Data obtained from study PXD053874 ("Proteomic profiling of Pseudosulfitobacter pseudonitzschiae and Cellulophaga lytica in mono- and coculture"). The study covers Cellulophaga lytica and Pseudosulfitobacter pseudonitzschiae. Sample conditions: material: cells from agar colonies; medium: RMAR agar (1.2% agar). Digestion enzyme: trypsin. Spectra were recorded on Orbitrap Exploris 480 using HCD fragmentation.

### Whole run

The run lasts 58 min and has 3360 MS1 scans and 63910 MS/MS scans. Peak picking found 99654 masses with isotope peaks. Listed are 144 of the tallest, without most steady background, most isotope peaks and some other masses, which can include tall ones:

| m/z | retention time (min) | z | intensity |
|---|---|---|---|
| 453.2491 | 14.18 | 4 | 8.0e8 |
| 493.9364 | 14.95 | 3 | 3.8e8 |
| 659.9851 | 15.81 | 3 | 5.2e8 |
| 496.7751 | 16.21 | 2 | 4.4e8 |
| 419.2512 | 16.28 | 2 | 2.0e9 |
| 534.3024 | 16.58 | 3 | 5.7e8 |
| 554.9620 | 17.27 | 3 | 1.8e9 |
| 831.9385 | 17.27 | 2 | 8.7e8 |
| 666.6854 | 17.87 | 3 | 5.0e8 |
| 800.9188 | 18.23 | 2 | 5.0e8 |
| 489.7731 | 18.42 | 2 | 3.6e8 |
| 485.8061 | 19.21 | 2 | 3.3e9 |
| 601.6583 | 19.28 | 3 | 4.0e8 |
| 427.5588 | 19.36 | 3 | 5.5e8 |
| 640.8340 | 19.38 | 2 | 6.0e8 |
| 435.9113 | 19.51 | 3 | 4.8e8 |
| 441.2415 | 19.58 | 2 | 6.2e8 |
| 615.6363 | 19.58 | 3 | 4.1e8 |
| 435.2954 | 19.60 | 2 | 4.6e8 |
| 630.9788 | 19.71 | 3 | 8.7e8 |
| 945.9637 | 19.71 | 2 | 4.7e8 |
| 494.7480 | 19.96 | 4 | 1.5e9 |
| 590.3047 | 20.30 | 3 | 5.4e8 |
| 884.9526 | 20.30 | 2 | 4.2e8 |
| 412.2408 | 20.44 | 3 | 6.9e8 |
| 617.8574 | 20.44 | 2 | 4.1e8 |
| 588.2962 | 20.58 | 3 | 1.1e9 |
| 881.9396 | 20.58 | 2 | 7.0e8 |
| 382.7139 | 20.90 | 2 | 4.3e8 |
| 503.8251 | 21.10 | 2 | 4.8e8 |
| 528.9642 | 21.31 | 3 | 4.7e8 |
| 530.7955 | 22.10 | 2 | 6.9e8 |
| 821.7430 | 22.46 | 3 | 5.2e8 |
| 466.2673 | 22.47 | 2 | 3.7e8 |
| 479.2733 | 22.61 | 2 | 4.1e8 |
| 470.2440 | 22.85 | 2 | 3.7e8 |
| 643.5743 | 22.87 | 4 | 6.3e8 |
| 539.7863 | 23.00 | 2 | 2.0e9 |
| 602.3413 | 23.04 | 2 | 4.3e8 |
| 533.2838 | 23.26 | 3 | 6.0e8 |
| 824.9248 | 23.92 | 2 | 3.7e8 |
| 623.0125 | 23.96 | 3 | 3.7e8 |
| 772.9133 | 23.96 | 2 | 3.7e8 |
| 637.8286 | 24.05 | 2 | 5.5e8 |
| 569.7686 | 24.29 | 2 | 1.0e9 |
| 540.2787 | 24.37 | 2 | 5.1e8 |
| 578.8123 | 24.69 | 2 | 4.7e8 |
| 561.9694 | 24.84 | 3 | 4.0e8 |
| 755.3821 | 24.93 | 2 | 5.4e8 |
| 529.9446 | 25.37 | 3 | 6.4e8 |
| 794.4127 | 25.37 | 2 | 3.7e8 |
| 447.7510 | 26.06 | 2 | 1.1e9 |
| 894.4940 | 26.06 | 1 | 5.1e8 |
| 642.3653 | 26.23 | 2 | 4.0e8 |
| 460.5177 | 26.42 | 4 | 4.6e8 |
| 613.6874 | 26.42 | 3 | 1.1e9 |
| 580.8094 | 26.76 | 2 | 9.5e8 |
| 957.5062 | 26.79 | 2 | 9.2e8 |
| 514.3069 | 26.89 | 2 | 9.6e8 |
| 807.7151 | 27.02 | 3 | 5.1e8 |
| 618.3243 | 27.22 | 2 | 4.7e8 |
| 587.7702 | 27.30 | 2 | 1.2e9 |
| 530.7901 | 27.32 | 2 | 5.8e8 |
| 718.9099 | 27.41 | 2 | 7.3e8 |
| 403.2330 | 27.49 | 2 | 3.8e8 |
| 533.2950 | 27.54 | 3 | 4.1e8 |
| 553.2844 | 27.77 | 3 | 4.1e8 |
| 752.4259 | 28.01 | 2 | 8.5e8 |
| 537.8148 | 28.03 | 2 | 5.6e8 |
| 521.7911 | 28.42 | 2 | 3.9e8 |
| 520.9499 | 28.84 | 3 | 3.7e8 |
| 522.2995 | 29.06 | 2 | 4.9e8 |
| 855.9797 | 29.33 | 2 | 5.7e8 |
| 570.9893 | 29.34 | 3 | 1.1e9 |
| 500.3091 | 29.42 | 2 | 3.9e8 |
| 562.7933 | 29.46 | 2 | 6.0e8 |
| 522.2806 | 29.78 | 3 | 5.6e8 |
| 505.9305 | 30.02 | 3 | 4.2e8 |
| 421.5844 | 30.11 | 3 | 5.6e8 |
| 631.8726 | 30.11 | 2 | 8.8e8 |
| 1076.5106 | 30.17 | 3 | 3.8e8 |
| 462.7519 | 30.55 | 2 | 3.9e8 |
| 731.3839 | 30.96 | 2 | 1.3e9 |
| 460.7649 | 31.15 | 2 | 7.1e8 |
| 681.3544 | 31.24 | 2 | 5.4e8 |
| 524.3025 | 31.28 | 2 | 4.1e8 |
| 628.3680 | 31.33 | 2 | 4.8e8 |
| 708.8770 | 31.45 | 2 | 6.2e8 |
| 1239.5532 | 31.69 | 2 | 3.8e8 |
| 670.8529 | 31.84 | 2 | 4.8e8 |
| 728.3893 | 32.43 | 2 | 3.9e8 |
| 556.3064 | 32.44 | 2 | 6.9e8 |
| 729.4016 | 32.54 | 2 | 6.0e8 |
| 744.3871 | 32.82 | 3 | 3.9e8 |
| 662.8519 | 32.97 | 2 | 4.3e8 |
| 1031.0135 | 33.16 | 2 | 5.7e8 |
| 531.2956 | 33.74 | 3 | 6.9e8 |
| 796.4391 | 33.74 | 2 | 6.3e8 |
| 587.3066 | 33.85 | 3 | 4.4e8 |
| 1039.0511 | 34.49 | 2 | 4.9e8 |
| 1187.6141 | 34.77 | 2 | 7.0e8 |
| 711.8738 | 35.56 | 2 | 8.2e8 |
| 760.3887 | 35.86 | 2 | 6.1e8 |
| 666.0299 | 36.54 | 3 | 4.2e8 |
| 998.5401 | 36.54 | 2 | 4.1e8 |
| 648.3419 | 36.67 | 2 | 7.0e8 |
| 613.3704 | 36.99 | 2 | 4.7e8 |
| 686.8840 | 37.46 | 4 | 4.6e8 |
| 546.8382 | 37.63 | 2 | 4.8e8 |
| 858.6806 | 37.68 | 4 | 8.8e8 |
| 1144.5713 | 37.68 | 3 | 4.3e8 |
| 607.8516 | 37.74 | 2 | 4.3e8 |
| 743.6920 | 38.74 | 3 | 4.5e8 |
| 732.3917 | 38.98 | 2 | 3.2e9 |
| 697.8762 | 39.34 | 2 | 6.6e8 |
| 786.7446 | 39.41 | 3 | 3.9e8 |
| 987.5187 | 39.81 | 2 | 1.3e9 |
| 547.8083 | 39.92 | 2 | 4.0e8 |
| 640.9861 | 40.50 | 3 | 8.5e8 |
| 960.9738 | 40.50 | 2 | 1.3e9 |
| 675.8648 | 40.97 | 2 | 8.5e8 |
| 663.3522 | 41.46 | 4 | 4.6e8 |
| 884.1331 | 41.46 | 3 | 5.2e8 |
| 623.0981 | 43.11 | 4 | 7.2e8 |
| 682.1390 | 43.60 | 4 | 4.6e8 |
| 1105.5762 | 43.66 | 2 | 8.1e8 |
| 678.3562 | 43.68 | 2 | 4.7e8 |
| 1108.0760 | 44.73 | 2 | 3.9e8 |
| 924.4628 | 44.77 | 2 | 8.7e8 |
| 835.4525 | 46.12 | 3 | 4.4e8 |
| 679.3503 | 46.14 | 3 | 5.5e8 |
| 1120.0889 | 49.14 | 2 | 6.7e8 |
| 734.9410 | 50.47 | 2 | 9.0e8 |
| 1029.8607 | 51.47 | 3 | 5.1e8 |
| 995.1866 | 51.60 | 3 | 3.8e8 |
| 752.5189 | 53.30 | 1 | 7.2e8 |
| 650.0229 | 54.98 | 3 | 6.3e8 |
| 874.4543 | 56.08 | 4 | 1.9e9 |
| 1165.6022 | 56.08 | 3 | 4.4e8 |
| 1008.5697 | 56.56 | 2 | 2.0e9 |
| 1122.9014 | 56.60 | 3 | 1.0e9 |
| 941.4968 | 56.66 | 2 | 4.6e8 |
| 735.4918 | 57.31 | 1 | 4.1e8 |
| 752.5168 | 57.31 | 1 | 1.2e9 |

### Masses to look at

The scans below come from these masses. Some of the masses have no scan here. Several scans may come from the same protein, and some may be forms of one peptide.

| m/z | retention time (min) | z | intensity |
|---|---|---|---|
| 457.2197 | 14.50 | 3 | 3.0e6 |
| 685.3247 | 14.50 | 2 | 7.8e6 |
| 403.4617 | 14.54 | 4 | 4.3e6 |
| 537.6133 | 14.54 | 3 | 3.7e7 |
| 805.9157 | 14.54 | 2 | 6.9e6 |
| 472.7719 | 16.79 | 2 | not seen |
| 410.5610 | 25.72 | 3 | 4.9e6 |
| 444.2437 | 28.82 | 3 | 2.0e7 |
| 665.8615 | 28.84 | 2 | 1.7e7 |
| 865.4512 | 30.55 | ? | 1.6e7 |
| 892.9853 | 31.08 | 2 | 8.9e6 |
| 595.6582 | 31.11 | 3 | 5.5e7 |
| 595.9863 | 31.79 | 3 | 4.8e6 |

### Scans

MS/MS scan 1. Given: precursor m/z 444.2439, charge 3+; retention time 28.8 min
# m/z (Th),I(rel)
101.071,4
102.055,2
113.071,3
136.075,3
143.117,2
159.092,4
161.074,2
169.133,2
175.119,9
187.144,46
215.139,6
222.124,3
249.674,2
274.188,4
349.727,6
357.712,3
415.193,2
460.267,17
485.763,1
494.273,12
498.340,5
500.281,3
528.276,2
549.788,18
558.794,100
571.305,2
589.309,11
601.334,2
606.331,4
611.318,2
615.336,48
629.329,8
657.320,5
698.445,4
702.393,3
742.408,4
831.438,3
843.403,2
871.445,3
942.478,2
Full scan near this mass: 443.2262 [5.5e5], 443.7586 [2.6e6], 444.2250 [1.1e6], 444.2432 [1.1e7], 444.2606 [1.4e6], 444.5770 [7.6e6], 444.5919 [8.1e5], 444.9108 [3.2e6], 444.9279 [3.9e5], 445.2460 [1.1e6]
Ranking:
1. TLERELEWVR, 99%
Source protein: Energy-dependent translational throttle protein EttA (ettA, F0RAF7)
Assignments: {"558.794": "y8²⁺", "615.336": "y9²⁺", "187.144": "a2", "549.788": "y8-H2O²⁺", "460.267": "y3", "494.273": "y7²⁺", "589.309": "y4", "175.119": "y1", "629.329": "b5", "215.139": "b2", "606.331": "y9-H2O²⁺", "742.408": "b6", "274.188": "y2", "159.092": "imm. W", "831.438": "y6", "702.393": "y5", "871.445": "b7", "222.124": "y3-NH3²⁺", "500.281": "b4", "528.276": "LERE internal", "102.055": "imm. E", "415.193": "ERE internal", "571.305": "y4-H2O", "611.318": "b5-H2O", "601.334": "a5", "485.763": "y7-NH3²⁺"}

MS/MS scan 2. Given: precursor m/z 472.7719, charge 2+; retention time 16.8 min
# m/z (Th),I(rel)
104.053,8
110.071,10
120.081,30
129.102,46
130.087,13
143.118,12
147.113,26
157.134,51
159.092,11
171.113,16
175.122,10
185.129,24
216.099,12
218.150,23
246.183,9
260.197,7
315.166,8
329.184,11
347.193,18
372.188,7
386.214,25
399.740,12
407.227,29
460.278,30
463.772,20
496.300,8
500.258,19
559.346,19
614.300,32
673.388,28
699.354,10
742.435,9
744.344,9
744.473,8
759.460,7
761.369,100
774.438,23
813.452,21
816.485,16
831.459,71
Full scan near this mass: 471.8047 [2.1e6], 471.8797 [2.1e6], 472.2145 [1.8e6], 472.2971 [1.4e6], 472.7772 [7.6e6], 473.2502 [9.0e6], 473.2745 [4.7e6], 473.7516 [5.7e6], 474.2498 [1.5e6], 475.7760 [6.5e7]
Ranking:
1. LGTNVIEAK, 90%
Source protein: Energy-dependent translational throttle protein EttA (ettA, F0RAF7)
Assignments: {"831.459": "y8", "129.102": "y1-H2O", "460.278": "y4", "407.227": "y8-H2O²⁺", "673.388": "y6", "147.113": "y1", "774.438": "y7", "218.150": "y2", "813.452": "y8-H2O", "463.772": "precursor-H2O²⁺", "559.346": "y5", "347.193": "y3", "171.113": "b2", "130.087": "y1-NH3", "216.099": "TN internal", "143.118": "a2", "329.184": "y3-H2O", "315.166": "TNV internal", "372.188": "GTNV internal"}
Probably mixed in: AIFNNPNR, charge 2, m/z 473.25; its peaks: b2 185.129, y3 386.214, y4 500.258, y5 614.300, y6 761.369

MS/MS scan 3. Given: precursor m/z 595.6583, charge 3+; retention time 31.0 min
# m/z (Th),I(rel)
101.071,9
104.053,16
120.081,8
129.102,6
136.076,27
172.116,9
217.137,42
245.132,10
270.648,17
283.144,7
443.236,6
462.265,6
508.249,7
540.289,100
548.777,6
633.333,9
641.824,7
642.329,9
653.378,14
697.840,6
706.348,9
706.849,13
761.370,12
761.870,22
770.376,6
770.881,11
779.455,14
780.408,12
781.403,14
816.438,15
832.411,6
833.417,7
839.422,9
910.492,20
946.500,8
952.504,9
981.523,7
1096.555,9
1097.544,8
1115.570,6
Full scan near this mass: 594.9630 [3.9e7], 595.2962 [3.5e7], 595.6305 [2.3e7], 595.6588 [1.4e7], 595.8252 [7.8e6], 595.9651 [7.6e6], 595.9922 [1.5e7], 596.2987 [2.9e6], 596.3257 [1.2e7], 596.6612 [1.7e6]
Ranking:
1. QLDEKLEIYIPNGPR, 90%
Source protein: Energy-dependent translational throttle protein EttA (ettA, F0RAF7)
Assignments: {"540.289": "y5", "136.076": "imm. Y", "270.648": "y5²⁺", "816.438": "y7", "653.378": "y6", "101.071": "a1", "839.422": "b7-NH3", "952.504": "b8-NH3", "1115.570": "b9-NH3", "443.236": "y4"}

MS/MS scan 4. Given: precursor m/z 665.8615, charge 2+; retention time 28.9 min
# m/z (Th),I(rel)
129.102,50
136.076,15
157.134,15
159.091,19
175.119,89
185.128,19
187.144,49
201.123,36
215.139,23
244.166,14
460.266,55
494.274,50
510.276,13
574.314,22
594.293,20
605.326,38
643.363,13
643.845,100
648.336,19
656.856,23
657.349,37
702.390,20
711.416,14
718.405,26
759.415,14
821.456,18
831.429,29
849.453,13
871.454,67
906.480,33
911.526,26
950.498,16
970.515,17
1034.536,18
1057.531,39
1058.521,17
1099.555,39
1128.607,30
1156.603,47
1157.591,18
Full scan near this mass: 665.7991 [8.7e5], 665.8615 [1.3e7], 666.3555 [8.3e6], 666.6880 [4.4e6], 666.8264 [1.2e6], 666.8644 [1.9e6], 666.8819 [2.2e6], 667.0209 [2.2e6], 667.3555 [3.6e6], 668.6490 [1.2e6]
Same neutral mass as scan 1, in a different charge state and at about the same time. Recurring here: that scan's b2, b7, y1, y3, y5, y6 and y7²⁺.
Ranking:
1. TLERELEWVR, 99%
Source protein: Energy-dependent translational throttle protein EttA (ettA, F0RAF7)
Assignments: {"175.119": "y1", "871.454": "b7", "460.266": "y3", "494.274": "y7²⁺", "187.144": "a2", "1156.603": "b9", "1057.531": "b8", "1099.555": "y8-NH3", "657.349": "precursor-NH3²⁺", "1128.607": "a9", "831.429": "y6", "656.856": "precursor-H2O²⁺", "215.139": "b2", "702.390": "y5", "159.091": "imm. W", "970.515": "y7-NH3"}

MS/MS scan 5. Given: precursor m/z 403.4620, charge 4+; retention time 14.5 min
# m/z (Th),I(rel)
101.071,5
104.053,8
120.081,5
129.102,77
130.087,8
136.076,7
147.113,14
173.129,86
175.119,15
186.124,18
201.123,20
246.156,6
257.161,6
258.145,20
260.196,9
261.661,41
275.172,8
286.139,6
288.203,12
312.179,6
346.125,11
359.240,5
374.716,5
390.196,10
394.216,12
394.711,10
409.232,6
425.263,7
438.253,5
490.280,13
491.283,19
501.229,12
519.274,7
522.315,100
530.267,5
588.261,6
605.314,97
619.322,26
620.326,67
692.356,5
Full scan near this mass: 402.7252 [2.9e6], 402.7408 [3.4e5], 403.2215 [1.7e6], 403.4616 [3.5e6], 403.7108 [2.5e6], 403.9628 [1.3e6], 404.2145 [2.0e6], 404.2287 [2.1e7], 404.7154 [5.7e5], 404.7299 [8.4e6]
Ranking:
1. LKNYDKLMSQDQK, 90%
Source protein: Energy-dependent translational throttle protein EttA (ettA, F0RAF7)
Assignments: {"129.102": "y1-H2O", "258.145": "y2-NH3", "147.113": "y1", "501.229": "y4-NH3", "390.196": "y3", "275.172": "y2", "104.053": "imm. M", "130.087": "y1-NH3", "136.076": "imm. Y", "257.161": "y2-H2O", "588.261": "y5-NH3", "438.253": "b7²⁺", "101.071": "imm. Q"}

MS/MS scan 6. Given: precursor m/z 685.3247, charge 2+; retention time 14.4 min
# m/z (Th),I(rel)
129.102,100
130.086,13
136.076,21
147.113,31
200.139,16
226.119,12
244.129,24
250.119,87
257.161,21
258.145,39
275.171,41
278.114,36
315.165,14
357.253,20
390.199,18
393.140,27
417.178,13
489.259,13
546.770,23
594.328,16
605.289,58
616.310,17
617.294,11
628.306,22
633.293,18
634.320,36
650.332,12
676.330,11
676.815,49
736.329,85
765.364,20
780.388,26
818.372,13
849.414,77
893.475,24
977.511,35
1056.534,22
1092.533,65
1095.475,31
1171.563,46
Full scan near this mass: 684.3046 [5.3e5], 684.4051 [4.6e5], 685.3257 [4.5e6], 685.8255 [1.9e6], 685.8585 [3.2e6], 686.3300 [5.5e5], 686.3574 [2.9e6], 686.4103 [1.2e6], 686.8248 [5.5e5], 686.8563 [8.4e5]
Against scan 5, the neutral mass is about 241.18 Da lighter. Recurring here: that scan's y1, y2 and y3.
Ranking:
1. NYDKLMSQDQK, 99%
Source protein: Energy-dependent translational throttle protein EttA (ettA, F0RAF7)
Assignments: {"129.102": "y1-H2O", "250.119": "a2", "736.329": "y6", "849.414": "y7", "1092.533": "y9", "605.289": "y5", "676.815": "precursor-NH3²⁺", "275.171": "y2", "258.145": "y2-NH3", "278.114": "b2", "634.320": "b5", "977.511": "y8", "147.113": "y1", "1095.475": "b9", "393.140": "b3", "244.129": "DK internal", "546.770": "y9²⁺", "628.306": "y10²⁺", "257.161": "y2-H2O", "136.076": "imm. Y", "765.364": "b6", "390.199": "y3", "616.310": "b5-H2O", "130.086": "y1-NH3", "489.259": "y8²⁺", "617.294": "b5-NH3"}
Probably mixed in: AKDYIADKGFDK, charge 2, m/z 685.85; its peaks: b2 200.139, b3 315.165, y5 594.328, y7 780.388, y8 893.475, y9 1056.534, y10 1171.563

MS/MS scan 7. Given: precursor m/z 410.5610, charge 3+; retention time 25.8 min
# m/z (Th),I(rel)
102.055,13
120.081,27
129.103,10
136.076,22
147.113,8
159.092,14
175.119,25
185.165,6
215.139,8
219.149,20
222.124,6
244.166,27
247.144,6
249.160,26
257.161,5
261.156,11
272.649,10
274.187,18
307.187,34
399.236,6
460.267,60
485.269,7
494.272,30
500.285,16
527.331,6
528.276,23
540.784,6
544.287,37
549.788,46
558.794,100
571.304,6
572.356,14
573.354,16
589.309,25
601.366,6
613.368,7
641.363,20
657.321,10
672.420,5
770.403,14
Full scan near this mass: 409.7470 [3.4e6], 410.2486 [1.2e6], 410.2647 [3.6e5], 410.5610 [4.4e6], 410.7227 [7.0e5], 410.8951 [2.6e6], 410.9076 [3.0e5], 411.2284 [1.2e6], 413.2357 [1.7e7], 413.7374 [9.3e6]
Against scan 4, this peptide measures about 101.05 Da lighter. Recurring here: scan 4's y1, y3 and y7²⁺. Shifted by that mass: that scan's b7 to 770.403 (b6 here).
Ranking:
1. LERELEWVR, 99%
Source protein: Energy-dependent translational throttle protein EttA (ettA, F0RAF7)
Assignments: {"558.794": "y8²⁺", "460.267": "y3", "549.788": "y8-H2O²⁺", "494.272": "y7²⁺", "175.119": "y1", "589.309": "y4", "528.276": "b4", "641.363": "b5", "274.187": "y2", "500.285": "a4", "770.403": "b6", "159.092": "imm. W", "102.055": "imm. E", "215.139": "a2", "485.269": "y7-H2O²⁺", "613.368": "a5", "222.124": "y3-NH3²⁺", "571.304": "y4-H2O", "399.236": "b3", "257.161": "y2-NH3"}

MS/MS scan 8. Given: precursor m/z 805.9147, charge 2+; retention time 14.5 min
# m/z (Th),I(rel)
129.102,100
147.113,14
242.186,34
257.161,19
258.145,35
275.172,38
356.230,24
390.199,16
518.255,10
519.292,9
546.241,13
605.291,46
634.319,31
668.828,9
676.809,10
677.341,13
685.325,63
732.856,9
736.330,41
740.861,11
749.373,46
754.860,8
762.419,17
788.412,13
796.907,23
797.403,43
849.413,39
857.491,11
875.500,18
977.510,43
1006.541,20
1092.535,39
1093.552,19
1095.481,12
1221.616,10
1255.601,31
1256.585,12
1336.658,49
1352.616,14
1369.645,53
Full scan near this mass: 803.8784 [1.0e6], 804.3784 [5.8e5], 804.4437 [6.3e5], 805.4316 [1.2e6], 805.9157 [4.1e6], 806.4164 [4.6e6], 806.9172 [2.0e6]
Same neutral mass as scan 5, at another charge and at about the same time. Recurring here: scan 5's y1, y2 and y3.
Ranking:
1. LKNYDKLMSQDQK, 99%
Source protein: Energy-dependent translational throttle protein EttA (ettA, F0RAF7)
Assignments: {"129.102": "y1-H2O", "685.325": "y11²⁺", "1369.645": "y11", "1336.658": "b11", "605.291": "y5", "749.373": "y12²⁺", "977.510": "y8", "797.403": "precursor-NH3²⁺", "736.330": "y6", "849.413": "y7", "1092.535": "y9", "275.172": "y2", "258.145": "y2-NH3", "242.186": "b2", "1255.601": "y10", "634.319": "b5", "356.230": "b3", "796.907": "precursor-H2O²⁺", "1006.541": "b8", "257.161": "y2-H2O", "875.500": "b7", "762.419": "b6", "390.199": "y3", "1352.616": "y11-NH3", "147.113": "y1", "740.861": "y12-NH3²⁺", "857.491": "b7-H2O", "518.255": "y4", "676.809": "y11-NH3²⁺", "519.292": "b4", "732.856": "b12²⁺", "668.828": "b11²⁺"}

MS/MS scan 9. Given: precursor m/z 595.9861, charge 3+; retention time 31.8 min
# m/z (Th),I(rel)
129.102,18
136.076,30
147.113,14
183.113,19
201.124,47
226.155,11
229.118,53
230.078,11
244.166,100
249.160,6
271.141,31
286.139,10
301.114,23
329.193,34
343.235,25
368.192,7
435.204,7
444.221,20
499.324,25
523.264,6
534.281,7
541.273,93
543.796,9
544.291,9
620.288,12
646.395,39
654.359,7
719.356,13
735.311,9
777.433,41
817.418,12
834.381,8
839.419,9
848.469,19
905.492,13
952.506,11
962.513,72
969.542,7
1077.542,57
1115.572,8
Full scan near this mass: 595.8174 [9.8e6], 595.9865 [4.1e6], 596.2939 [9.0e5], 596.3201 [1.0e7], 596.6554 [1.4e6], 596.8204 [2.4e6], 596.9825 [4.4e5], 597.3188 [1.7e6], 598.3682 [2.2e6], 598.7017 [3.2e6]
Compared with scan 3, this peptide measures about 0.98 Da heavier. Shifted by that mass, divided by the ion's charge: scan 3's y4 to 444.221, y5 to 541.273, y5²⁺ to 271.141, y6 to 654.359, y7 to 817.418.
Ranking:
1. QLDEKLEIYIPN[Deamidated]GPR, 90%
Source protein: Energy-dependent translational throttle protein EttA (ettA, F0RAF7)
Assignments: {"541.273": "y5", "329.193": "y3", "271.141": "y5²⁺", "136.076": "imm. Y", "444.221": "y4", "817.418": "y7", "952.506": "b8-NH3", "839.419": "b7-NH3", "1115.572": "b9-NH3", "654.359": "y6"}

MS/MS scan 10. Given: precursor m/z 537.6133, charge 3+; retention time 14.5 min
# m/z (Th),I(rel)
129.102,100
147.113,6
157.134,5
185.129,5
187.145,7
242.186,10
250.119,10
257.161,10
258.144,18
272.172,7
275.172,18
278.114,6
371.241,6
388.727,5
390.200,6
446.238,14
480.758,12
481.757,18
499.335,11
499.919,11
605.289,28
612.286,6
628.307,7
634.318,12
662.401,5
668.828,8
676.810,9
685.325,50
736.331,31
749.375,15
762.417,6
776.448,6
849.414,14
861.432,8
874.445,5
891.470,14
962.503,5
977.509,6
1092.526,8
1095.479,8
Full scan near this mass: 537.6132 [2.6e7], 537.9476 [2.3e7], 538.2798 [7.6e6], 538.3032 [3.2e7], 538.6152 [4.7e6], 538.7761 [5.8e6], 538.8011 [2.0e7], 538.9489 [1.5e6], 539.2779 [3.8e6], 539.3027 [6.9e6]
Same neutral mass as scan 5, in a different charge state and at about the same time. Shared peaks include scan 5's y1, y2 and y3.
Ranking:
1. LKNYDKLMSQDQK, 99%
Source protein: Energy-dependent translational throttle protein EttA (ettA, F0RAF7)
Assignments: {"129.102": "y1-H2O", "685.325": "y11²⁺", "736.331": "y6", "605.289": "y5", "258.144": "y2-NH3", "275.172": "y2", "749.375": "y12²⁺", "849.414": "y7", "634.318": "b5", "499.919": "y12³⁺", "257.161": "y2-H2O", "250.119": "NY-CO internal", "242.186": "b2", "676.810": "y11-NH3²⁺", "668.828": "b11²⁺", "1092.526": "y9", "628.307": "y10²⁺", "390.200": "y3", "278.114": "NY internal", "762.417": "b6", "977.509": "y8", "147.113": "y1"}
Probably mixed in: LADNYKVPR, charge 2, m/z 538.30; its peaks: b2 185.129, y2 272.172, y3 371.241, y4 499.335, y5 662.401, y7 891.470, y8 962.503

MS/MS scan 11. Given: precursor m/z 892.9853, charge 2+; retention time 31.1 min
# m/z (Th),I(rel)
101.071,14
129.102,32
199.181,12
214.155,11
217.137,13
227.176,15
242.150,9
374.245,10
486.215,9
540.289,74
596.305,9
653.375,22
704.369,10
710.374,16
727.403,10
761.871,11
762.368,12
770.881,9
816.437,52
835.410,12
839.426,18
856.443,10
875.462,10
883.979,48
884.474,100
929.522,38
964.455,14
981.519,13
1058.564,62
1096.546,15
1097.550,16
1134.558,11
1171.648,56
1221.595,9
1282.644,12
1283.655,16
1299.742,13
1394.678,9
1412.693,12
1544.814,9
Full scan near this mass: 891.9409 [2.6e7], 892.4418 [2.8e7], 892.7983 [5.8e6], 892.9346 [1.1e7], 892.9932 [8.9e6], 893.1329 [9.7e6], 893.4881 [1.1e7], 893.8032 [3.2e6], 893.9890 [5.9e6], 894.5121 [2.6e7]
Same neutral mass as scan 3, in a different charge state and at about the same time. Shared peaks include scan 3's y5, y6 and y7.
Ranking:
1. QLDEKLEIYIPNGPR, 99%
Source protein: Energy-dependent translational throttle protein EttA (ettA, F0RAF7)
Assignments: {"884.474": "precursor-NH3²⁺", "540.289": "y5", "1058.564": "y9", "1171.648": "y10", "816.437": "y7", "883.979": "precursor-H2O²⁺", "929.522": "y8", "653.375": "y6", "710.374": "b6-NH3", "101.071": "a1", "1299.742": "y11", "214.155": "a2", "856.443": "b7", "727.403": "b6", "596.305": "b5-H2O", "242.150": "b2", "486.215": "b4"}

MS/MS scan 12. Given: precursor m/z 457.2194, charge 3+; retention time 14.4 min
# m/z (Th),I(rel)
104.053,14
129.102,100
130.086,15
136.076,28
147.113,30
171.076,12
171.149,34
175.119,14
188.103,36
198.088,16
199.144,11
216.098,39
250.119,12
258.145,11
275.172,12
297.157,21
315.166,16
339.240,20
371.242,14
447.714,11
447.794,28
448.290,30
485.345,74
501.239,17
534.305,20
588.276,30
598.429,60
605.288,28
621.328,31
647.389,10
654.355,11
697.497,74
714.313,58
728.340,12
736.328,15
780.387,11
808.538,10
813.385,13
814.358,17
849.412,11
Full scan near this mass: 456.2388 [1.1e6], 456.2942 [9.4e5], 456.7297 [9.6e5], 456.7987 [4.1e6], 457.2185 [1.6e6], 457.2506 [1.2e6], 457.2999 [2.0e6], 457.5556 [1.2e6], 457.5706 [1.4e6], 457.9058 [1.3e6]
Same neutral mass as scan 6, at another charge and at about the same time. Shared peaks include scan 6's y1, y2, y5, y6 and y7.
Ranking:
1. NYDKLMSQDQK, 99%
Source protein: Energy-dependent translational throttle protein EttA (ettA, F0RAF7)
Assignments: {"129.102": "y1-H2O", "147.113": "y1", "136.076": "imm. Y", "605.288": "y5", "736.328": "y6", "130.086": "y1-NH3", "104.053": "imm. M", "275.172": "y2", "250.119": "a2", "849.412": "y7", "258.145": "y2-NH3"}
Probably mixed in: NTVLPLKK, charge 2, m/z 456.80; its peaks: b2 216.098, b3 315.166, y4 485.345, y5 598.429, y6 697.497

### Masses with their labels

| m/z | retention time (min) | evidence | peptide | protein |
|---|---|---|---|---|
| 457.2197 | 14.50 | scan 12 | NYDKLMSQDQK | ettA |
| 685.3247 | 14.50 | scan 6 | NYDKLMSQDQK | ettA |
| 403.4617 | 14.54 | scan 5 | LKNYDKLMSQDQK | ettA |
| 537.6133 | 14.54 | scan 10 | LKNYDKLMSQDQK | ettA |
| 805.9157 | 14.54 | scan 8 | LKNYDKLMSQDQK | ettA |
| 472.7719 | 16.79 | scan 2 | LGTNVIEAK | ettA |
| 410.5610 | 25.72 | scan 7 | LERELEWVR | ettA |
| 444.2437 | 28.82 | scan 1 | TLERELEWVR | ettA |
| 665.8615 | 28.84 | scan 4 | TLERELEWVR | ettA |
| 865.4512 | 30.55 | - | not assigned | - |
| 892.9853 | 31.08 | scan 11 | QLDEKLEIYIPNGPR | ettA |
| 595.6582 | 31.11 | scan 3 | QLDEKLEIYIPNGPR | ettA |
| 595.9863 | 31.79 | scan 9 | QLDEKLEIYIPN[Deamidated]GPR | ettA |

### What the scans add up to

- Scans 1, 2, 3, 4, 5, 6, 7, 8, 9, 10, 11 and 12: 6 peptides of Energy-dependent translational throttle protein EttA (ettA, F0RAF7). These scans cover residues 277-286 and 300-336 of its 563 residues.